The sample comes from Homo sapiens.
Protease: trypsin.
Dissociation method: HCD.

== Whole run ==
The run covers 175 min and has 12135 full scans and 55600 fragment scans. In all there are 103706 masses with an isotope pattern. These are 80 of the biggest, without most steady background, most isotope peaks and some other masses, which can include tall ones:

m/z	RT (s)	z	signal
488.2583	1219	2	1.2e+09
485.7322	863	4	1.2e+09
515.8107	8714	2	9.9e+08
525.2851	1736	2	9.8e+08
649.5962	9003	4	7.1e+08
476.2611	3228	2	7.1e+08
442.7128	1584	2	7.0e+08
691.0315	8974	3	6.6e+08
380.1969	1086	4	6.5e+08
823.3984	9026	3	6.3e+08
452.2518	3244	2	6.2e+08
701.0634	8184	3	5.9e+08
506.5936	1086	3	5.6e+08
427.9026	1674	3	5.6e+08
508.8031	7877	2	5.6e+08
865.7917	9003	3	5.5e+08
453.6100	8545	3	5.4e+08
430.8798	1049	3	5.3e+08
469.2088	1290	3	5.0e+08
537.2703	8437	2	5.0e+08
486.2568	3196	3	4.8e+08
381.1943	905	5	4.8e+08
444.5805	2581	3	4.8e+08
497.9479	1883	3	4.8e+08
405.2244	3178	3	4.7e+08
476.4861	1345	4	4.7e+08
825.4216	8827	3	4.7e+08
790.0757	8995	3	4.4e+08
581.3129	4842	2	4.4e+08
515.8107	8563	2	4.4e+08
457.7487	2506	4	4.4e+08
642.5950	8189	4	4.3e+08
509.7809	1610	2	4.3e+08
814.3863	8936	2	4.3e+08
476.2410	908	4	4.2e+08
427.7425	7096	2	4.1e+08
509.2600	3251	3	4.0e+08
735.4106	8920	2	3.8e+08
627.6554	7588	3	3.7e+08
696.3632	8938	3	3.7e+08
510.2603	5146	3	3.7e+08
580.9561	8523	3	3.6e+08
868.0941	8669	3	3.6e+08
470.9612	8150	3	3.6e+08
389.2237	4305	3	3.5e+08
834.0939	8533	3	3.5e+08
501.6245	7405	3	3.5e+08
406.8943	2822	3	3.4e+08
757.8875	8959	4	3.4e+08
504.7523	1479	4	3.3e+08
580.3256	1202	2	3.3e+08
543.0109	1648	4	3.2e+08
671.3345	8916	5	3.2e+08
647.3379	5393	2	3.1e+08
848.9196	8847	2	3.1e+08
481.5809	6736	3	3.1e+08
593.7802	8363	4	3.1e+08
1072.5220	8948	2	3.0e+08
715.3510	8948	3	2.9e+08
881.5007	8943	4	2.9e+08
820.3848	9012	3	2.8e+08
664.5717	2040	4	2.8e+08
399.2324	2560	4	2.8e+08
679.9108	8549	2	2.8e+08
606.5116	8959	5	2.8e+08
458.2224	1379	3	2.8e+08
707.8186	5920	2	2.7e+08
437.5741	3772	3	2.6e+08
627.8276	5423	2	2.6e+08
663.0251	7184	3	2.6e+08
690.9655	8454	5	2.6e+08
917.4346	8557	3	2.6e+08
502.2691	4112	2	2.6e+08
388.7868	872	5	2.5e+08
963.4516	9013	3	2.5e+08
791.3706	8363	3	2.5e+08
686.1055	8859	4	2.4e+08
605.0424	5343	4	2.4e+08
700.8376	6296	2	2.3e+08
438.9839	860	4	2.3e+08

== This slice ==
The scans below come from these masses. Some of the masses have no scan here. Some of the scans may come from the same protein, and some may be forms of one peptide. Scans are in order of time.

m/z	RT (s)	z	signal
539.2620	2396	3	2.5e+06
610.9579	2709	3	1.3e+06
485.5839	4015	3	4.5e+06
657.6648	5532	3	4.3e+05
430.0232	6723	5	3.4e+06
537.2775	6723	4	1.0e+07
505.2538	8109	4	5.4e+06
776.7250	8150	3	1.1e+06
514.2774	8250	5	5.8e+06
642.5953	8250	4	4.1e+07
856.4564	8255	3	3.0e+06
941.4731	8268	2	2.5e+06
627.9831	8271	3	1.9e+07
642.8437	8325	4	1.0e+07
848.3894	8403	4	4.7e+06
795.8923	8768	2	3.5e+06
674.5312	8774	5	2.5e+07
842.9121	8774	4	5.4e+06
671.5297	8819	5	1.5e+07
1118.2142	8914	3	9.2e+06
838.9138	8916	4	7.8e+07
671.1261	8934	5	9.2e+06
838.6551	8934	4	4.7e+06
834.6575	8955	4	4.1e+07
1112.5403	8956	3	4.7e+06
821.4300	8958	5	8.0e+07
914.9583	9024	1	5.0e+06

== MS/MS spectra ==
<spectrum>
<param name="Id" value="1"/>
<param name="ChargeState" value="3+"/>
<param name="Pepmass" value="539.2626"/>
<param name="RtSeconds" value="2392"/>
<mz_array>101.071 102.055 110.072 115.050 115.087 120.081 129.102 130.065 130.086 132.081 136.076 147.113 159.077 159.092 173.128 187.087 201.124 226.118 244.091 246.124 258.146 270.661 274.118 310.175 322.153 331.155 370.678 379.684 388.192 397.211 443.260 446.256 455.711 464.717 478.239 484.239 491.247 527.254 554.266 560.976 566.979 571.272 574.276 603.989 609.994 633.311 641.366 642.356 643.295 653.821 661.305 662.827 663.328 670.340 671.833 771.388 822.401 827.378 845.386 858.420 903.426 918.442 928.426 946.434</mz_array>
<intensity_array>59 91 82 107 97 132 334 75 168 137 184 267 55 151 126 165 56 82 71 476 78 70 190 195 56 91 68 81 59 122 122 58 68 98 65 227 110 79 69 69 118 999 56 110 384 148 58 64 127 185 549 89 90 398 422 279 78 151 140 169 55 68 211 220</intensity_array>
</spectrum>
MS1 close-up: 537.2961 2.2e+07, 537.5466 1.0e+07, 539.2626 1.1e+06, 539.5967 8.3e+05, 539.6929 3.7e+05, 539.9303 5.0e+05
Annotated peaks:
  129.102 y1-H2O
  130.086 y1-NH3
  136.076 immonium Y
  147.113 y1
  159.092 immonium W
  173.128 internal-TV-CO
  201.124 internal-TV
  246.124 a2
  274.118 b2
  310.175 y2
  322.153 b6-H2O(2+)
  331.155 b6(2+)
  370.678 b7-H2O(2+)
  379.684 b7(2+)
  388.192 internal-SRGS
  397.211 y3
  464.717 b9-H2O(2+)
  478.239 y9(2+)
  484.239 y4
  571.272 y5
  574.276 b5
  633.311 a6
  643.295 b6-H2O
  661.305 b6
  662.827 y13-H2O(2+)
  663.328 y13-H2O(2+)+i
  670.340 y6
  671.833 y13(2+)
  771.388 y7
  827.378 b8-H2O
  845.386 b8
  858.420 y8
  918.442 a9
  928.426 b9-H2O
  946.434 b9
Proposed peptides: {"SWSRGSPSTVSSSYK": "99%"}
Protein: Neurofilament medium polypeptide (NEFM, P07197)

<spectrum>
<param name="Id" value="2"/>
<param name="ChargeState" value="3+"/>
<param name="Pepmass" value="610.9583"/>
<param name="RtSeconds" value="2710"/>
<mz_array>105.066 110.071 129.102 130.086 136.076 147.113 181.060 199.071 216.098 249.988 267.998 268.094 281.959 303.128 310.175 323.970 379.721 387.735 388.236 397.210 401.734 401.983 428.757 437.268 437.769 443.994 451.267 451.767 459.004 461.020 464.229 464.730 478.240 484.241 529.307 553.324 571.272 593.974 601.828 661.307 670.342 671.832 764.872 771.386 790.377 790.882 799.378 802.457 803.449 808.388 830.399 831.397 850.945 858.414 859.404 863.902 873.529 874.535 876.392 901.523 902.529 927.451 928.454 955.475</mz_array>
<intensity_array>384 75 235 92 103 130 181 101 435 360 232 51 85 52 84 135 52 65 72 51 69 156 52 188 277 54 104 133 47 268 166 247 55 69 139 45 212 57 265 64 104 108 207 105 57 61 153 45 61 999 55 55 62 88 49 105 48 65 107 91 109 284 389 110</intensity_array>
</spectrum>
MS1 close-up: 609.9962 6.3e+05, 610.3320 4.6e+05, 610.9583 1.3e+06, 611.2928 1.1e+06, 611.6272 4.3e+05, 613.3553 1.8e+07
Compared with scan 1, this peptide measures about 215.09 Da heavier. Recurring here: scan 1's y3, y4, y5, y6, y7, y8, y9(2+) and y13(2+). Moved by the same mass: scan 1's b6 to 876.392 (b8 here).
Annotated peaks:
  129.102 y1-H2O
  130.086 y1-NH3
  136.076 immonium Y
  147.113 y1
  199.071 b2-NH3
  216.098 b2
  303.128 b3
  310.175 y2
  397.210 y3
  478.240 y9(2+)
  484.241 y4
  571.272 y5
  670.342 y6
  671.832 y13(2+)
  764.872 y14(2+)
  771.386 y7
  799.378 y15-H2O(2+)
  808.388 y15(2+)
  858.414 y8
  863.902 y16-NH3(2+)
  876.392 b8
  955.475 y9
Proposed peptides: {"SQSWSRGSPSTVSSSYK": "99%"}
Protein: Neurofilament medium polypeptide (NEFM, P07197)

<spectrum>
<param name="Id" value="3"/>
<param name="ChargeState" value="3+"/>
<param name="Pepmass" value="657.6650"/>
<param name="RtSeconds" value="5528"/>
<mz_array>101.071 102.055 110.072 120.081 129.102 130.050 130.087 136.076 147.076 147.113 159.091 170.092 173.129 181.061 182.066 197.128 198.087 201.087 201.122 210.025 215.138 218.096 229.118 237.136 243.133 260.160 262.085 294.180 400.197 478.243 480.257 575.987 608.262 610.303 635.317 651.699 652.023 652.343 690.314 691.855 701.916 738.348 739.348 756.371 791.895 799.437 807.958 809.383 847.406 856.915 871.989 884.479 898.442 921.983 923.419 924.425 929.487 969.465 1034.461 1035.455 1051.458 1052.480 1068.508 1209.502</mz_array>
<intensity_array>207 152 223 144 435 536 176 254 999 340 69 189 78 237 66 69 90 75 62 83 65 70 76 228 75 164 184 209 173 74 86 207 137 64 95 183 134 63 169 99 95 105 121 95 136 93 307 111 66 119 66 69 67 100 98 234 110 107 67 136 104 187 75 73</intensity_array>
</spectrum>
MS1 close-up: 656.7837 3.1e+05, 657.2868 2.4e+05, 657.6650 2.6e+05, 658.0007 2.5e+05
Annotated peaks:
  101.071 immonium Q
  102.055 immonium E
  110.072 immonium H
  130.050 y1-NH3
  136.076 immonium Y
  147.076 y1
  237.136 b2
  243.133 y2-NH3
  260.160 y2
  400.197 b3
  480.257 y8(2+)
  635.317 b10(2+)
  691.855 b11(2+)
  756.371 b12(2+)
  791.895 b13(2+)
  847.406 b14-H2O(2+)
  898.442 b7
Proposed peptides: {"VHYLEQQNKEIEAEIQ": "99%"}
Protein: Neurofilament medium polypeptide (NEFM, P07197)

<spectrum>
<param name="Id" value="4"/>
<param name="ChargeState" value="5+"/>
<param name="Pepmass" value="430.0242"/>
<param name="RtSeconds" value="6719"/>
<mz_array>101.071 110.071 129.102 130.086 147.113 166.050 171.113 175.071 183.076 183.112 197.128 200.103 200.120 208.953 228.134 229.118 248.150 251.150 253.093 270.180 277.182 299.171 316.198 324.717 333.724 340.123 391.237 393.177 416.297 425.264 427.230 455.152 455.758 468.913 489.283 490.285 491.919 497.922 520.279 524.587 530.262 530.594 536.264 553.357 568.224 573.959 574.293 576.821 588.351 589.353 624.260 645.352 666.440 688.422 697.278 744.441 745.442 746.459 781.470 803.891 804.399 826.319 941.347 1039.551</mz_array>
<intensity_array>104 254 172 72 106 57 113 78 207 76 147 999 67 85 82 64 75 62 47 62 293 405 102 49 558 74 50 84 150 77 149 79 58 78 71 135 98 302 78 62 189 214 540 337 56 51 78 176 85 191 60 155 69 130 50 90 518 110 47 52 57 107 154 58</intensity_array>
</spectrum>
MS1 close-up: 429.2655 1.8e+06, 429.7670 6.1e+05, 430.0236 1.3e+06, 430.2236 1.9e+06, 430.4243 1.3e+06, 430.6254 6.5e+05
Annotated peaks:
  101.071 immonium Q
  110.071 immonium H
  129.102 y1-H2O
  130.086 y1-NH3
  147.113 y1
  183.076 b2-NH3
  200.103 b2
  228.134 internal-QV
  229.118 internal-LD
  251.150 internal-HL
  253.093 internal-DH
  277.182 y4(2+)
  299.171 b3
  333.724 y5(2+)
  340.123 internal-SDH
  391.237 y6(2+)
  416.297 y3
  427.230 b4
  455.152 internal-DSDH
  455.758 y7(2+)
  468.913 y11(3+)
  497.922 y12(3+)
  520.279 y8(2+)
  536.264 y13(3+)
  553.357 y4
  573.959 y14(3+)
  574.293 y14(3+)+i
  576.821 y9(2+)
  645.352 y10(2+)
  666.440 y5
  781.470 y6
  803.891 y13(2+)
  804.399 y13(2+)+i
  1039.551 y8
Proposed peptides: {"AQVQLDSDHLEEDIHRLK": "99%"}
Protein: Neurofilament medium polypeptide (NEFM, P07197)
Another precursor seems to contribute: IGVVGWVK, 2+, precursor 429.27. Ions: b2 171.113, b3 270.180, y4 489.283, y5 588.351, y7 744.441

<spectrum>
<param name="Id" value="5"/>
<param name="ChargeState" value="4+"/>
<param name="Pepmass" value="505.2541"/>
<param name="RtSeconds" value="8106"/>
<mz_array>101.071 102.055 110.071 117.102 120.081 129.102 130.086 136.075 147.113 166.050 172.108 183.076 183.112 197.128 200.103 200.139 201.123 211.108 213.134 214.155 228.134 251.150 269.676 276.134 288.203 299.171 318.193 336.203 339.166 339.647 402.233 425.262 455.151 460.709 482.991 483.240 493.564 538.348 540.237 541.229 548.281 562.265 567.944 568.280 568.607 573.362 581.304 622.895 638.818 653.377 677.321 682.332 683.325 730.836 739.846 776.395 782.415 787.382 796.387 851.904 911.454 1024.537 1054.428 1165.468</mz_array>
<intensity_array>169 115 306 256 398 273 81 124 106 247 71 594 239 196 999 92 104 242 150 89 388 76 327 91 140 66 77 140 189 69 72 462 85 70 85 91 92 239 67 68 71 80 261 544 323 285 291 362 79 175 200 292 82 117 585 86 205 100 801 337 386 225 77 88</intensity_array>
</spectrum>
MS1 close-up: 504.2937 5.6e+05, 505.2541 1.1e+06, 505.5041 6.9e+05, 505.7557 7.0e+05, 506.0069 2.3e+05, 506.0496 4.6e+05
Compared with scan 4, the neutral mass is about 128.10 Da lighter. Recurring here: scan 4's b2 and b3. Shifted by that mass, divided by the ion's charge: scan 4's y3 to 288.203 (y2 here), y4 to 425.262 (y3 here), y4(2+) to 213.134 (y3(2+) here), y5 to 538.348 (y4 here), y5(2+) to 269.676 (y4(2+) here).
Annotated peaks:
  101.071 immonium Q
  102.055 immonium E
  110.071 immonium H
  172.108 a2
  183.076 b2-NH3
  200.103 b2
  200.139 internal-QV-CO
  213.134 y3(2+)
  228.134 internal-QV
  251.150 internal-HL
  269.676 y4(2+)
  288.203 y2
  299.171 b3
  425.262 y3
  455.151 internal-DSDH
  493.564 y12(3+)
  538.348 y4
  581.304 y9(2+)
  638.818 y10(2+)
  653.377 y5
  682.332 y11(2+)
  730.836 y12-H2O(2+)
  739.846 y12(2+)
  782.415 y6
  787.382 y13-H2O(2+)
  796.387 y13(2+)
  851.904 y14-NH3(2+)
  911.454 y7
  1024.537 y8
Proposed peptides: {"AQVQLDSDHLEEDIHRL": "99%"}
Protein: Neurofilament medium polypeptide (NEFM, P07197)

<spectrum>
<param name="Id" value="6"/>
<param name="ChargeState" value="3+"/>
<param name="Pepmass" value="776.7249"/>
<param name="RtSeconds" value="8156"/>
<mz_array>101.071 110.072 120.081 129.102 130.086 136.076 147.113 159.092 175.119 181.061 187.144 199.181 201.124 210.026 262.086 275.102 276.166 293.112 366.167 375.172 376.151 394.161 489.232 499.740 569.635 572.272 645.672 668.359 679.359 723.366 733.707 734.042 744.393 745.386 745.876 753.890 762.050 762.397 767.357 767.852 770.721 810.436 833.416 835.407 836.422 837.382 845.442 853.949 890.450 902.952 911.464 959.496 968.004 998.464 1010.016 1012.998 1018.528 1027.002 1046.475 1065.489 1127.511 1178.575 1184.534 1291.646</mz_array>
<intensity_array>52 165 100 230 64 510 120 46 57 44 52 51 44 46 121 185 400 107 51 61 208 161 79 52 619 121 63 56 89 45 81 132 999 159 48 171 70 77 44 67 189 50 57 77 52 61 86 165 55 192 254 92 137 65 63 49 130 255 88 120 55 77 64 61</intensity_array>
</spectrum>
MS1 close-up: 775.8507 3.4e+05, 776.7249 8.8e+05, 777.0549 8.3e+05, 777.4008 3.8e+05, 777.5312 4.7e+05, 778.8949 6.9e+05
Annotated peaks:
  136.076 immonium Y
  175.119 y1
  201.124 internal-SL
  275.102 b2-H2O
  276.166 y2
  293.112 b2
  366.167 a3
  376.151 b3-H2O
  394.161 b3
  489.232 b4-H2O
  645.672 y17(3+)
  668.359 y11(2+)
  679.359 y18(3+)
  733.707 y19(3+)
  734.042 y19(3+)+i
  744.393 y6-NH3
  753.890 y13(2+)
  770.721 precursor-H2O(3+)
  810.436 y14(2+)
  845.442 y15-NH3(2+)
  853.949 y15(2+)
  902.952 b16-H2O(2+)
  911.464 y16(2+)
  959.496 y17-NH3(2+)
  968.004 y17(2+)
  1010.016 y18-NH3(2+)
  1018.528 y18(2+)
  1027.002 b18(2+)
Proposed peptides: {"[+42.0106]-SYTLDSLGNPSAYRRVTETR": "90%"}
Protein: Neurofilament medium polypeptide (NEFM, P07197)

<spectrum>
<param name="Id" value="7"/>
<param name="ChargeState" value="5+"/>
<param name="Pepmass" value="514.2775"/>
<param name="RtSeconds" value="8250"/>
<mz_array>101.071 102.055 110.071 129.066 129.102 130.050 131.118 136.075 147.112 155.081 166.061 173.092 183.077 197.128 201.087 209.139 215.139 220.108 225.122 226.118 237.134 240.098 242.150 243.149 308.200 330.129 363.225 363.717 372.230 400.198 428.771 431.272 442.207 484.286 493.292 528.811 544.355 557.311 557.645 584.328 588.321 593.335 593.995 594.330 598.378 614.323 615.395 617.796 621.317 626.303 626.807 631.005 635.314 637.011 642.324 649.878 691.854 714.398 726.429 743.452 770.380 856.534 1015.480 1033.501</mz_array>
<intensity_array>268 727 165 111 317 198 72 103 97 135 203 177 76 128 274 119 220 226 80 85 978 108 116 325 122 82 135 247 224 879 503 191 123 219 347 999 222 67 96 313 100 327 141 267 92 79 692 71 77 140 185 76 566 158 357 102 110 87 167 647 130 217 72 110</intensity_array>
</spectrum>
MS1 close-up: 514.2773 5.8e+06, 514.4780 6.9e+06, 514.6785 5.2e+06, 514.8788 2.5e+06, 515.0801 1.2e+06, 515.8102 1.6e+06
Compared with scan 3, the neutral mass is about 596.38 Da heavier. Recurring here: that scan's b2, b3, b10(2+) and b11(2+). Shifted by that mass: that scan's y1 to 743.452 (y6 here), y2 to 856.534 (y7 here).
Annotated peaks:
  101.071 immonium Q
  102.055 immonium E
  110.071 immonium H
  129.102 y1-H2O
  136.075 immonium Y
  147.112 y1
  173.092 internal-EA-CO
  183.077 internal-EA-H2O
  201.087 internal-EA
  209.139 a2
  237.134 b2
  242.150 internal-IQ
  308.200 y5(2+)
  330.129 internal-EAE
  363.717 y6-NH3(2+)
  372.230 y6(2+)
  400.198 b3
  428.771 y7(2+)
  431.272 y3
  484.286 y8-H2O(2+)
  493.292 y8(2+)
  528.811 y9(2+)
  544.355 y4
  557.311 y14(3+)
  557.645 y14(3+)+i
  584.328 y10-H2O(2+)
  593.335 y10(2+)
  615.395 y5
  626.303 b10-H2O(2+)
  626.807 b10-NH3(2+)
  635.314 b10(2+)
  642.324 b5
  649.878 y11(2+)
  691.854 b11(2+)
  714.398 y12(2+)
  726.429 y6-NH3
  743.452 y6
  770.380 b6
  856.534 y7
Proposed peptides: {"VHYLEQQNKEIEAEIQALRQK": "99%"}
Protein: Neurofilament medium polypeptide (NEFM, P07197)

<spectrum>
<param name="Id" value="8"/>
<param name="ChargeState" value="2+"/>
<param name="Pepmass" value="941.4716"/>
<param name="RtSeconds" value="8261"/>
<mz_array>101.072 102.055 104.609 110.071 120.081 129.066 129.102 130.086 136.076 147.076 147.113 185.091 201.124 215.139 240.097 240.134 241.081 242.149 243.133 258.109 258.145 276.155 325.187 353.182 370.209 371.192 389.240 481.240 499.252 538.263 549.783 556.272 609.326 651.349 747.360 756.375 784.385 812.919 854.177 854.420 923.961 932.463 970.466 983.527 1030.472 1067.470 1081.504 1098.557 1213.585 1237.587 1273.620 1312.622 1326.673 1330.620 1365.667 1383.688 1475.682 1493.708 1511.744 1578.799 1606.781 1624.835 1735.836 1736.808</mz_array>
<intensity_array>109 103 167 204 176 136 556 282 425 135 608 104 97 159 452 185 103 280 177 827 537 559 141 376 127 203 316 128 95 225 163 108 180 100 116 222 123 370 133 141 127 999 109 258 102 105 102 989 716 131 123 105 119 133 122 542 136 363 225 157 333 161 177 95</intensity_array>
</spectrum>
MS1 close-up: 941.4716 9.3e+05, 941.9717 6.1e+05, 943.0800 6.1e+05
Annotated peaks:
  101.072 immonium Q
  102.055 a1
  120.081 immonium F
  129.066 internal-AG
  129.102 y1-H2O
  130.086 y1-NH3
  136.076 immonium Y
  147.113 y1
  215.139 internal-IE-CO
  240.097 b2-H2O
  241.081 b2-NH3
  242.149 internal-QL
  243.133 internal-IE
  258.109 b2
  258.145 y2-H2O
  276.155 y2
  353.182 b3-H2O
  370.209 internal-QLQ
  371.192 b3
  389.240 y3
  481.240 b4-H2O
  499.252 b4
  538.263 b5-H2O
  549.783 y9(2+)
  556.272 b5
  609.326 y5
  651.349 b6-H2O
  747.360 b13(2+)
  756.375 y13(2+)
  784.385 b7
  812.919 y14(2+)
  932.463 precursor-H2O(2+)
  983.527 y8
  1098.557 y9
  1213.585 y10
  1273.620 b11
  1312.622 b12-H2O
  1326.673 y11
  1365.667 y12-H2O
  1383.688 y12
  1475.682 b13-H2O
  1493.708 b13
  1511.744 y13
  1578.799 a14
  1606.781 b14
  1624.835 y14
  1735.836 b15
Proposed peptides: {"EQLQGLN[+0.9840]DRFAGYIEK": "99%"}
Protein: Neurofilament medium polypeptide (NEFM, P07197)

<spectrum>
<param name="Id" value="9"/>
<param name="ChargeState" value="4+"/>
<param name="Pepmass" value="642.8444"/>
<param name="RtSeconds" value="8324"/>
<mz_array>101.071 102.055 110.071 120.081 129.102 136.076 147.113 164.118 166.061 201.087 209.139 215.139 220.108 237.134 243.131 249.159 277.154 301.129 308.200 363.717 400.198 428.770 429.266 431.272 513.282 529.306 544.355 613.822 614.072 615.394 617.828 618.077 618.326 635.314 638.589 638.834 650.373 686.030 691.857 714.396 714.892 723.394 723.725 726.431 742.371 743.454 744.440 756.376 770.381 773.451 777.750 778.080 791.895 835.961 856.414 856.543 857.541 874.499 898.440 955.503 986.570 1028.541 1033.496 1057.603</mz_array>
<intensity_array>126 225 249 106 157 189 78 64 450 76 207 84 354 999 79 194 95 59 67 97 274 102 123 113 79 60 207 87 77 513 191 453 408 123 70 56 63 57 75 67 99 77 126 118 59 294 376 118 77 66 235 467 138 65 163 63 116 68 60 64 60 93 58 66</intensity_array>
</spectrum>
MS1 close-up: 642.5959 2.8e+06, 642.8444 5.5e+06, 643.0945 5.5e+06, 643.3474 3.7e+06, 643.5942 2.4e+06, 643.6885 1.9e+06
Compared with scan 7, this peptide measures about 1.00 Da heavier. Shared peaks include scan 7's b6, b10(2+), b11(2+), y1, y3, y4, y5 and y5(2+). Shifted by that mass, divided by the ion's charge: that scan's y6 to 744.440, y7(2+) to 429.266, y9(2+) to 529.306, y11(2+) to 650.373, y12(2+) to 714.892.
Annotated peaks:
  101.071 immonium Q
  102.055 immonium E
  110.071 immonium H
  129.102 y1-H2O
  136.076 immonium Y
  147.113 y1
  201.087 internal-EA
  209.139 a2
  237.134 b2
  249.159 internal-YL-CO
  277.154 internal-YL
  301.129 internal-HY
  308.200 y5(2+)
  400.198 b3
  429.266 y7(2+)
  431.272 y3
  513.282 b4
  529.306 y9(2+)
  544.355 y4
  615.394 y5
  618.077 y20(4+)
  618.326 y20(4+)+i
  635.314 b10(2+)
  638.589 precursor-NH3(4+)
  638.834 precursor-NH3(4+)+i
  650.373 y11(2+)
  686.030 y17(3+)
  691.857 b11(2+)
  714.892 y12(2+)
  723.725 y18(3+)
  744.440 y6
  756.376 b12(2+)
  770.381 b6
  778.080 y19(3+)
  791.895 b13(2+)
  835.961 y14(2+)
  856.414 b14(2+)
  898.440 b7
  955.503 y16-NH3(2+)
  986.570 y8
  1028.541 y17(2+)
  1057.603 y9
Proposed peptides: {"VHYLEQQNKEIEAEIQ[+0.9840]ALRQK": "85%"}
Protein: Neurofilament medium polypeptide (NEFM, P07197)

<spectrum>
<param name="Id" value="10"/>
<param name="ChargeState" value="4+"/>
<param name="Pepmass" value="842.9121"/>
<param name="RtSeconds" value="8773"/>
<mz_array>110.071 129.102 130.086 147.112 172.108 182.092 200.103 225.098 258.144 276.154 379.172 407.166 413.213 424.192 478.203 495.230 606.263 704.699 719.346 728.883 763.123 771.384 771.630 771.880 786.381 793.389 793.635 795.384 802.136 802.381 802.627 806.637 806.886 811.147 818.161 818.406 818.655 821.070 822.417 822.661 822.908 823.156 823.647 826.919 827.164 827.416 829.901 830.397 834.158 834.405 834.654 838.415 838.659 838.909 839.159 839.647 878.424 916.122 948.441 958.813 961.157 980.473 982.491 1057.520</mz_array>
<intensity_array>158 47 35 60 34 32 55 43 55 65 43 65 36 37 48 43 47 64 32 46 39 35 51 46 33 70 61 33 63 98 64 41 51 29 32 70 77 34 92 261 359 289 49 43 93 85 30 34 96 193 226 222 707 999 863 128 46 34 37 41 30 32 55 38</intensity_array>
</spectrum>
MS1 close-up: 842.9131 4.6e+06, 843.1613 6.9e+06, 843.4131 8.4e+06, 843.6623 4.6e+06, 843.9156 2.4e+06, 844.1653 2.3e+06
Annotated peaks:
  110.071 immonium H
  129.102 y1-H2O
  130.086 y1-NH3
  147.112 y1
  172.108 a2
  182.092 b2-H2O
  200.103 b2
  258.144 y2-H2O
  276.154 y2
  407.166 b4-NH3
  413.213 y3
  424.192 b4
  478.203 b5-NH3
  495.230 b5
  606.263 b6-NH3
  704.699 y17(3+)
  719.346 b7-NH3
  728.883 y12(2+)
  771.384 y26(4+)
  771.630 y26(4+)+i
  771.880 y26(4+)+2i
  793.389 b8
  821.070 y20(3+)
  838.415 precursor-H2O(4+)
  838.659 precursor-NH3(4+)
  838.909 precursor-NH3(4+)+i
  839.159 precursor-NH3(4+)+2i
  878.424 y22(3+)
  916.122 y23(3+)
  958.813 y24(3+)
  982.491 y25(3+)
Proposed peptides: {"QASHAQLGDAYDQEIRELRATLEM[+15.9949]VNHEK": "90%"}
Protein: Neurofilament medium polypeptide (NEFM, P07197)

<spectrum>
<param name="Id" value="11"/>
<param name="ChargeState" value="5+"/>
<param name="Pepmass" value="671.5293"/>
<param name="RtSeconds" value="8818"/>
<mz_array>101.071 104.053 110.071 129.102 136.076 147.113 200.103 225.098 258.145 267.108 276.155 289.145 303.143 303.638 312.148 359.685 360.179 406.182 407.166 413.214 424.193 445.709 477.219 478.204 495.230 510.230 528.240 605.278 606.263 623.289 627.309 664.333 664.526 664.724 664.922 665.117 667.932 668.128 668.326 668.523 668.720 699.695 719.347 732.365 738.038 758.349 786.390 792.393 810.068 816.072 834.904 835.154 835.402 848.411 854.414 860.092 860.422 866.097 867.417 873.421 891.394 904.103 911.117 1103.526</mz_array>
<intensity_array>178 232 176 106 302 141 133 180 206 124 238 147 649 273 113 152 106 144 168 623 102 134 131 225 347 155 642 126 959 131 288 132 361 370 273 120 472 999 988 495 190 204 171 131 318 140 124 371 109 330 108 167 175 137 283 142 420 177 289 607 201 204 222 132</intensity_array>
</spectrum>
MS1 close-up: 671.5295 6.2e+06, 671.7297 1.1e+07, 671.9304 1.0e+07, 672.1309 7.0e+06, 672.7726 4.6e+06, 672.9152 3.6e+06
Relative to scan 10, the neutral mass is about 15.01 Da lighter. Recurring here: that scan's b2, b4, b5, y1, y2 and y3. Shifted by that mass, divided by the ion's charge: that scan's y17(3+) to 699.695, y20(3+) to 816.072, y22(3+) to 873.421, y23(3+) to 911.117.
Annotated peaks:
  101.071 a1
  104.053 immonium M
  110.071 immonium H
  129.102 y1-H2O
  136.076 immonium Y
  147.113 y1
  200.103 b2
  225.098 internal-SH
  258.145 y2-H2O
  267.108 internal-HE
  276.155 y2
  303.143 b6-H2O(2+)
  303.638 b6-NH3(2+)
  312.148 b6(2+)
  359.685 b7-H2O(2+)
  360.179 b7-NH3(2+)
  406.182 b4-H2O
  407.166 b4-NH3
  413.214 y3
  424.193 b4
  445.709 b9-H2O(2+)
  477.219 b5-H2O
  478.204 b5-NH3
  495.230 b5
  510.230 y4-H2O
  528.240 y4
  605.278 b6-H2O
  606.263 b6-NH3
  623.289 b6
  627.309 y5
  667.932 precursor-H2O(5+)
  668.128 precursor-NH3(5+)
  668.326 precursor-NH3(5+)+i
  668.523 precursor-NH3(5+)+2i
  668.720 precursor-NH3(5+)+3i
  699.695 y17(3+)
  719.347 b7-NH3
  738.038 y18(3+)
  758.349 y6
  792.393 y19(3+)
  816.072 y20(3+)
  854.414 y21(3+)
  866.097 b23(3+)
  873.421 y22(3+)
  891.394 b9-NH3
  911.117 y23(3+)
Proposed peptides: {"QASHAQLGDAYDQEIRELRATLEMVN[+0.9840]HEK": "99%"}
Protein: Neurofilament medium polypeptide (NEFM, P07197)

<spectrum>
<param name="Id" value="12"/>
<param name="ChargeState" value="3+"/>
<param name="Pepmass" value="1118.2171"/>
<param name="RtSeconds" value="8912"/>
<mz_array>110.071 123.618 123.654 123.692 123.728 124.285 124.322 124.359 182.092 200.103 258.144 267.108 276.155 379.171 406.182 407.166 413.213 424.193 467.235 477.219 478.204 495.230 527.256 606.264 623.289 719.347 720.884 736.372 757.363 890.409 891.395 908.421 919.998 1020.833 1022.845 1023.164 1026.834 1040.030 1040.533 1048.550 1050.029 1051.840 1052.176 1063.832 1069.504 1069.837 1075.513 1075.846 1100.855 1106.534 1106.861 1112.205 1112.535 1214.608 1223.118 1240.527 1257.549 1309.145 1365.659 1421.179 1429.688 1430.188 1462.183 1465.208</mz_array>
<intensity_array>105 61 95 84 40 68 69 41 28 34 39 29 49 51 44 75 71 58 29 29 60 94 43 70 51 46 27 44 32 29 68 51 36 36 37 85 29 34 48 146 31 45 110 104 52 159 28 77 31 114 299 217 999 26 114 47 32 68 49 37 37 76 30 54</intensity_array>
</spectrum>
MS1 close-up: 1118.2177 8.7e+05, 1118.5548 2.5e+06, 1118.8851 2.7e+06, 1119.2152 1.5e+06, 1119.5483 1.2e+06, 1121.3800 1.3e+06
Relative to scan 11, the neutral mass is about 0.98 Da lighter. Shared peaks include scan 11's b2, b4, b5, b6, y2 and y3. Moved by the same mass: that scan's y4 to 527.256, y6 to 757.363.
Annotated peaks:
  110.071 immonium H
  182.092 b2-H2O
  200.103 b2
  258.144 y2-H2O
  267.108 internal-HE
  276.155 y2
  406.182 b4-H2O
  407.166 b4-NH3
  413.213 y3
  424.193 b4
  467.235 a5
  477.219 b5-H2O
  478.204 b5-NH3
  495.230 b5
  527.256 y4
  606.264 b6-NH3
  623.289 b6
  719.347 b7-NH3
  720.884 y12(2+)
  736.372 b7
  757.363 y6
  890.409 b9-H2O
  891.395 b9-NH3
  908.421 b9
  919.998 y15(2+)
  1022.845 y26(3+)
  1040.030 y17-NH3(2+)
  1040.533 y17-NH3(2+)+i
  1048.550 y17(2+)
  1112.205 precursor-H2O(3+)
  1112.535 precursor-NH3(3+)
  1214.608 y20-NH3(2+)
  1223.118 y20(2+)
  1240.527 b12-NH3
  1257.549 b12
  1309.145 y22(2+)
Proposed peptides: {"QASHAQLGDAYDQEIRELRATLEMVNHEK": "90%"}
Protein: Neurofilament medium polypeptide (NEFM, P07197)

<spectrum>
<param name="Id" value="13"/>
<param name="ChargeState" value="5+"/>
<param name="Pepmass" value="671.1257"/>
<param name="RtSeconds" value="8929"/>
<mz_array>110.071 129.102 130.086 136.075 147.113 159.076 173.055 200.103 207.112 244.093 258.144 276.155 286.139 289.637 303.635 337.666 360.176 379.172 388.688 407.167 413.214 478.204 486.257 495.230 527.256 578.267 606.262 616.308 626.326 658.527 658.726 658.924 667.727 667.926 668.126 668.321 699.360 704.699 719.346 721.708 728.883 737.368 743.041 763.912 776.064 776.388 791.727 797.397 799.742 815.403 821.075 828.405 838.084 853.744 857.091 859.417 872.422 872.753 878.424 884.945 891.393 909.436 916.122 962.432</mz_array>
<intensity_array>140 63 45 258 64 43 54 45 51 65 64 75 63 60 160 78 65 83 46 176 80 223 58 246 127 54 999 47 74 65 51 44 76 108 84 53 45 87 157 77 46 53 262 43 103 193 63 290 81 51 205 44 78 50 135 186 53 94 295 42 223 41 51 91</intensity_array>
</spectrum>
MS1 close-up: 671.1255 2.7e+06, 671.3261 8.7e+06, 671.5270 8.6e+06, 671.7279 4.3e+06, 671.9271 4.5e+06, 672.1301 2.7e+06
Compared with scan 10, this peptide measures about 17.03 Da lighter. Recurring here: that scan's y1, y2, y3, y12(2+), y17(3+), y20(3+), y22(3+) and y23(3+). Moved by the same mass: that scan's b4 to 407.167, b5 to 478.204.
Annotated peaks:
  110.071 immonium H
  129.102 y1-H2O
  130.086 y1-NH3
  136.075 immonium Y
  147.113 y1
  159.076 internal-AS
  173.055 internal-GD
  200.103 internal-AQ
  207.112 y3(2+)
  244.093 internal-DQ
  258.144 y2-H2O
  276.155 y2
  286.139 internal-LGD
  303.635 b6(2+)
  360.176 b7(2+)
  379.172 a4
  388.688 b8(2+)
  407.167 b4
  413.214 y3
  478.204 b5
  486.257 y12(3+)
  527.256 y4
  578.267 a6
  606.262 b6
  626.326 y5
  667.727 precursor-NH3(5+)
  667.926 precursor-NH3(5+)+i
  668.126 precursor-NH3(5+)+2i
  668.321 precursor-NH3(5+)+3i
  704.699 y17(3+)
  719.346 b7
  728.883 y12(2+)
  743.041 y18(3+)
  797.397 y19(3+)
  821.075 y20(3+)
  859.417 y21(3+)
  878.424 y22(3+)
  891.393 b9
  909.436 b24(3+)
  916.122 y23(3+)
  962.432 b10
Proposed peptides: {"[-17.0265]-QASHAQLGDAYDQEIRELRATLEM[+15.9949]VNHEK": "99%"}
Protein: Neurofilament medium polypeptide (NEFM, P07197)

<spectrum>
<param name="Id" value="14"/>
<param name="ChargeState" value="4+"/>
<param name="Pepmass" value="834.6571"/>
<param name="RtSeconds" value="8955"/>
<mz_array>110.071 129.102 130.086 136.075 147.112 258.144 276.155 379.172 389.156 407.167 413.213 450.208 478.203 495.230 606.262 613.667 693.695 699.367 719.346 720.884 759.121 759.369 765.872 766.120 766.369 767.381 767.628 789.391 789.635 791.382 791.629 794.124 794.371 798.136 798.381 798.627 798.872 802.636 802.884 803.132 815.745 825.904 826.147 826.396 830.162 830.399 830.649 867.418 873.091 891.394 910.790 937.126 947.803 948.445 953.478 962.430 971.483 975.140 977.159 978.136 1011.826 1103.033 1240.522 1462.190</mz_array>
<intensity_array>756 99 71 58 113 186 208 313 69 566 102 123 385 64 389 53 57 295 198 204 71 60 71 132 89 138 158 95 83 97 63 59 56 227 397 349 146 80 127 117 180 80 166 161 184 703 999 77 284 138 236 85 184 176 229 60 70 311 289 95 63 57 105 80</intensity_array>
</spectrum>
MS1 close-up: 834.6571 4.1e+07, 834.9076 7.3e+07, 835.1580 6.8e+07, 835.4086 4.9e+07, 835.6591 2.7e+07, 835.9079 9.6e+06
Against scan 13, this peptide measures about 15.99 Da lighter. Recurring here: that scan's b5, b6, b7, b9, b10, y1, y2 and y3. Moved by the same mass, divided by the ion's charge: scan 13's y12(2+) to 720.884, y17(3+) to 699.367, y20(3+) to 815.745, y22(3+) to 873.091, y23(3+) to 910.790.
Annotated peaks:
  110.071 immonium H
  129.102 y1-H2O
  130.086 y1-NH3
  136.075 immonium Y
  147.112 y1
  258.144 y2-H2O
  276.155 y2
  379.172 a4
  389.156 b4-H2O
  407.167 b4
  413.213 y3
  450.208 a5
  478.203 b5
  606.262 b6
  613.667 y15(3+)
  699.367 y17(3+)
  719.346 b7
  720.884 y12(2+)
  767.381 y26(4+)
  767.628 y26(4+)+i
  815.745 y20(3+)
  830.399 precursor-NH3(4+)
  830.649 precursor-NH3(4+)+i
  873.091 y22(3+)
  891.394 b9
  910.790 y23(3+)
  937.126 b25(3+)
  953.478 y24(3+)
  962.430 b10
  975.140 b26(3+)
  977.159 y25(3+)
  1240.522 b12
  1462.190 b26(2+)
Proposed peptides: {"[-17.0265]-QASHAQLGDAYDQEIRELRATLEMVNHEK": "90%"}
Protein: Neurofilament medium polypeptide (NEFM, P07197)

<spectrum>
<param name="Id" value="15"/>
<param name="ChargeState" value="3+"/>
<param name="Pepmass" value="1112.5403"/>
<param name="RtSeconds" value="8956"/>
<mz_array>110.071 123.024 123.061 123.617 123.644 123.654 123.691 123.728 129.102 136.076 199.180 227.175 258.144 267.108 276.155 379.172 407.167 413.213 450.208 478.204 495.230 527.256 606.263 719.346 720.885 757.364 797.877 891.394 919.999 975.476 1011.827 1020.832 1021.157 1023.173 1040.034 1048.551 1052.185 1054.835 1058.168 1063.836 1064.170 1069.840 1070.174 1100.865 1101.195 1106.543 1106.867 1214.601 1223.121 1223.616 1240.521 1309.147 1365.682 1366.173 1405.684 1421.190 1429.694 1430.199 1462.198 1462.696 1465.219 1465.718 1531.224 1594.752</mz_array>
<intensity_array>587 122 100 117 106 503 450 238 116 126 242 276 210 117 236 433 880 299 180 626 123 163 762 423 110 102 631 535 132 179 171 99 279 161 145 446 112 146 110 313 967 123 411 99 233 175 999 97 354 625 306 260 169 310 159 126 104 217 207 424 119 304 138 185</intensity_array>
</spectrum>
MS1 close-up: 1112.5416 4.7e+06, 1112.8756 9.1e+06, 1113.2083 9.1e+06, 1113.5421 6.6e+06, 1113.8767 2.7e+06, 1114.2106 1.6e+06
The same neutral mass as scan 14, in a different charge state and at about the same time. Shared peaks include scan 14's b6, b7, b9, b12, b26(2+), y2, y3 and y12(2+).
Annotated peaks:
  110.071 immonium H
  129.102 y1-H2O
  136.076 immonium Y
  258.144 y2-H2O
  267.108 internal-HE
  276.155 y2
  379.172 a4
  407.167 b4
  413.213 y3
  450.208 a5
  478.204 b5
  527.256 y4
  606.263 b6
  719.346 b7
  720.885 y12(2+)
  757.364 y6
  891.394 b9
  919.999 y15(2+)
  1040.034 y17-NH3(2+)
  1048.551 y17(2+)
  1106.543 precursor-H2O(3+)
  1106.867 precursor-NH3(3+)
  1214.601 y20-NH3(2+)
  1223.121 y20(2+)
  1223.616 y20(2+)+i
  1240.521 b12
  1309.147 y22(2+)
  1365.682 y23(2+)
  1366.173 y23(2+)+i
  1421.190 y24-NH3(2+)
  1429.694 y24(2+)
  1430.199 y24(2+)+i
  1462.198 b26(2+)
  1462.696 b26(2+)+i
  1465.219 y25(2+)
  1465.718 y25(2+)+i
Proposed peptides: {"[-17.0265]-QASHAQLGDAYDQEIRELRATLEMVNHEK": "90%"}
Protein: Neurofilament medium polypeptide (NEFM, P07197)

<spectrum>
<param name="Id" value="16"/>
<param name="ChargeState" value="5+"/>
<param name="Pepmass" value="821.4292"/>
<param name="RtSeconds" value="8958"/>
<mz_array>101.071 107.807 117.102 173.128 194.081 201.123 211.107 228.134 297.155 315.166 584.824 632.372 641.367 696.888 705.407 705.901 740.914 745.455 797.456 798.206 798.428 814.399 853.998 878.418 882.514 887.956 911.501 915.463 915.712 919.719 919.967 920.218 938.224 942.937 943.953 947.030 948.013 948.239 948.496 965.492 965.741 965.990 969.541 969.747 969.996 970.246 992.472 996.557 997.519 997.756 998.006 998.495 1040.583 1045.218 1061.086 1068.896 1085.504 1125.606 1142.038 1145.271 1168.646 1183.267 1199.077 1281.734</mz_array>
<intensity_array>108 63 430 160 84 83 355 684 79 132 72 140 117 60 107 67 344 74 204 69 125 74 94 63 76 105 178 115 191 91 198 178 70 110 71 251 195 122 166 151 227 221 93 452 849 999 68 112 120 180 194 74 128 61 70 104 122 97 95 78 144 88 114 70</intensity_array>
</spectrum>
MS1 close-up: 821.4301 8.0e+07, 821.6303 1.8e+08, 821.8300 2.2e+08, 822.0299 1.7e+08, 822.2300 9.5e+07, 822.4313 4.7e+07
Annotated peaks:
  101.071 immonium Q
  211.107 b2-NH3
  228.134 b2
  297.155 b3-H2O
  315.166 b3
  584.824 y10(2+)
  632.372 y5
  641.367 y11(2+)
  696.888 y12-NH3(2+)
  740.914 y13(2+)
  745.455 y6
  797.456 y14(2+)
  853.998 y15(2+)
  882.514 y7
  947.030 y17(2+)
  969.541 y8
  996.557 y18(2+)
  1040.583 y9
  1045.218 y27(3+)
  1061.086 y19(2+)
  1068.896 y28(3+)
  1125.606 y20(2+)
  1168.646 y10
  1183.267 y31(3+)
  1199.077 b21(2+)
  1281.734 y11
Proposed peptides: {"VQSLQDEVAFLRSNHEEEVADLLAQIQASHITVERK": "99%"}
Protein: Neurofilament medium polypeptide (NEFM, P07197)

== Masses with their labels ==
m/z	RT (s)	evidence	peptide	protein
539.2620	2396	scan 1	SWSRGSPSTVSSSYK	NEFM
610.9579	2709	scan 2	SQSWSRGSPSTVSSSYK	NEFM
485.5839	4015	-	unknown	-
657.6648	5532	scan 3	VHYLEQQNKEIEAEIQ	NEFM
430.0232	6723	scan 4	AQVQLDSDHLEEDIHRLK	NEFM
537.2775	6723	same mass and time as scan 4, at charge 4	AQVQLDSDHLEEDIHRLK	NEFM
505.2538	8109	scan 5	AQVQLDSDHLEEDIHRL	NEFM
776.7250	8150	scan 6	[+42.0106]-SYTLDSLGNPSAYRRVTETR	NEFM
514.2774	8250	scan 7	VHYLEQQNKEIEAEIQALRQK	NEFM
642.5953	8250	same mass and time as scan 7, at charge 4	VHYLEQQNKEIEAEIQALRQK	NEFM
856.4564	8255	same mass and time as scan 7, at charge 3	VHYLEQQNKEIEAEIQALRQK	NEFM
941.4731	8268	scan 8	EQLQGLN[+0.9840]DRFAGYIEK	NEFM
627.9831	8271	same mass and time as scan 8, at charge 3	EQLQGLN[+0.9840]DRFAGYIEK	NEFM
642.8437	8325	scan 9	VHYLEQQNKEIEAEIQ[+0.9840]ALRQK	NEFM
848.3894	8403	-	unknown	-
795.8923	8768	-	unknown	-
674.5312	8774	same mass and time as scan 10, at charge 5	QASHAQLGDAYDQEIRELRATLEM[+15.9949]VNHEK	NEFM
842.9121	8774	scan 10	QASHAQLGDAYDQEIRELRATLEM[+15.9949]VNHEK	NEFM
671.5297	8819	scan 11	QASHAQLGDAYDQEIRELRATLEMVN[+0.9840]HEK	NEFM
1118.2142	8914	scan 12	QASHAQLGDAYDQEIRELRATLEMVNHEK	NEFM
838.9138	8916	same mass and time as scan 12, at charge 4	QASHAQLGDAYDQEIRELRATLEMVNHEK	NEFM
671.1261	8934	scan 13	[-17.0265]-QASHAQLGDAYDQEIRELRATLEM[+15.9949]VNHEK	NEFM
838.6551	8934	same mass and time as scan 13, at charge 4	[-17.0265]-QASHAQLGDAYDQEIRELRATLEM[+15.9949]VNHEK	NEFM
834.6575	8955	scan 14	[-17.0265]-QASHAQLGDAYDQEIRELRATLEMVNHEK	NEFM
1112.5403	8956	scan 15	[-17.0265]-QASHAQLGDAYDQEIRELRATLEMVNHEK	NEFM
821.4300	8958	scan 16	VQSLQDEVAFLRSNHEEEVADLLAQIQASHITVERK	NEFM
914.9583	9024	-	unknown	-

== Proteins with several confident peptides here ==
- Scans 1, 2, 3, 4, 5, 6, 7, 8, 9, 10, 11, 12, 13, 14, 15 and 16: 10 peptides of Neurofilament medium polypeptide (NEFM, P07197). These scans cover residues 2-21, 37-53, 103-186 and 224-259 of its 916 residues.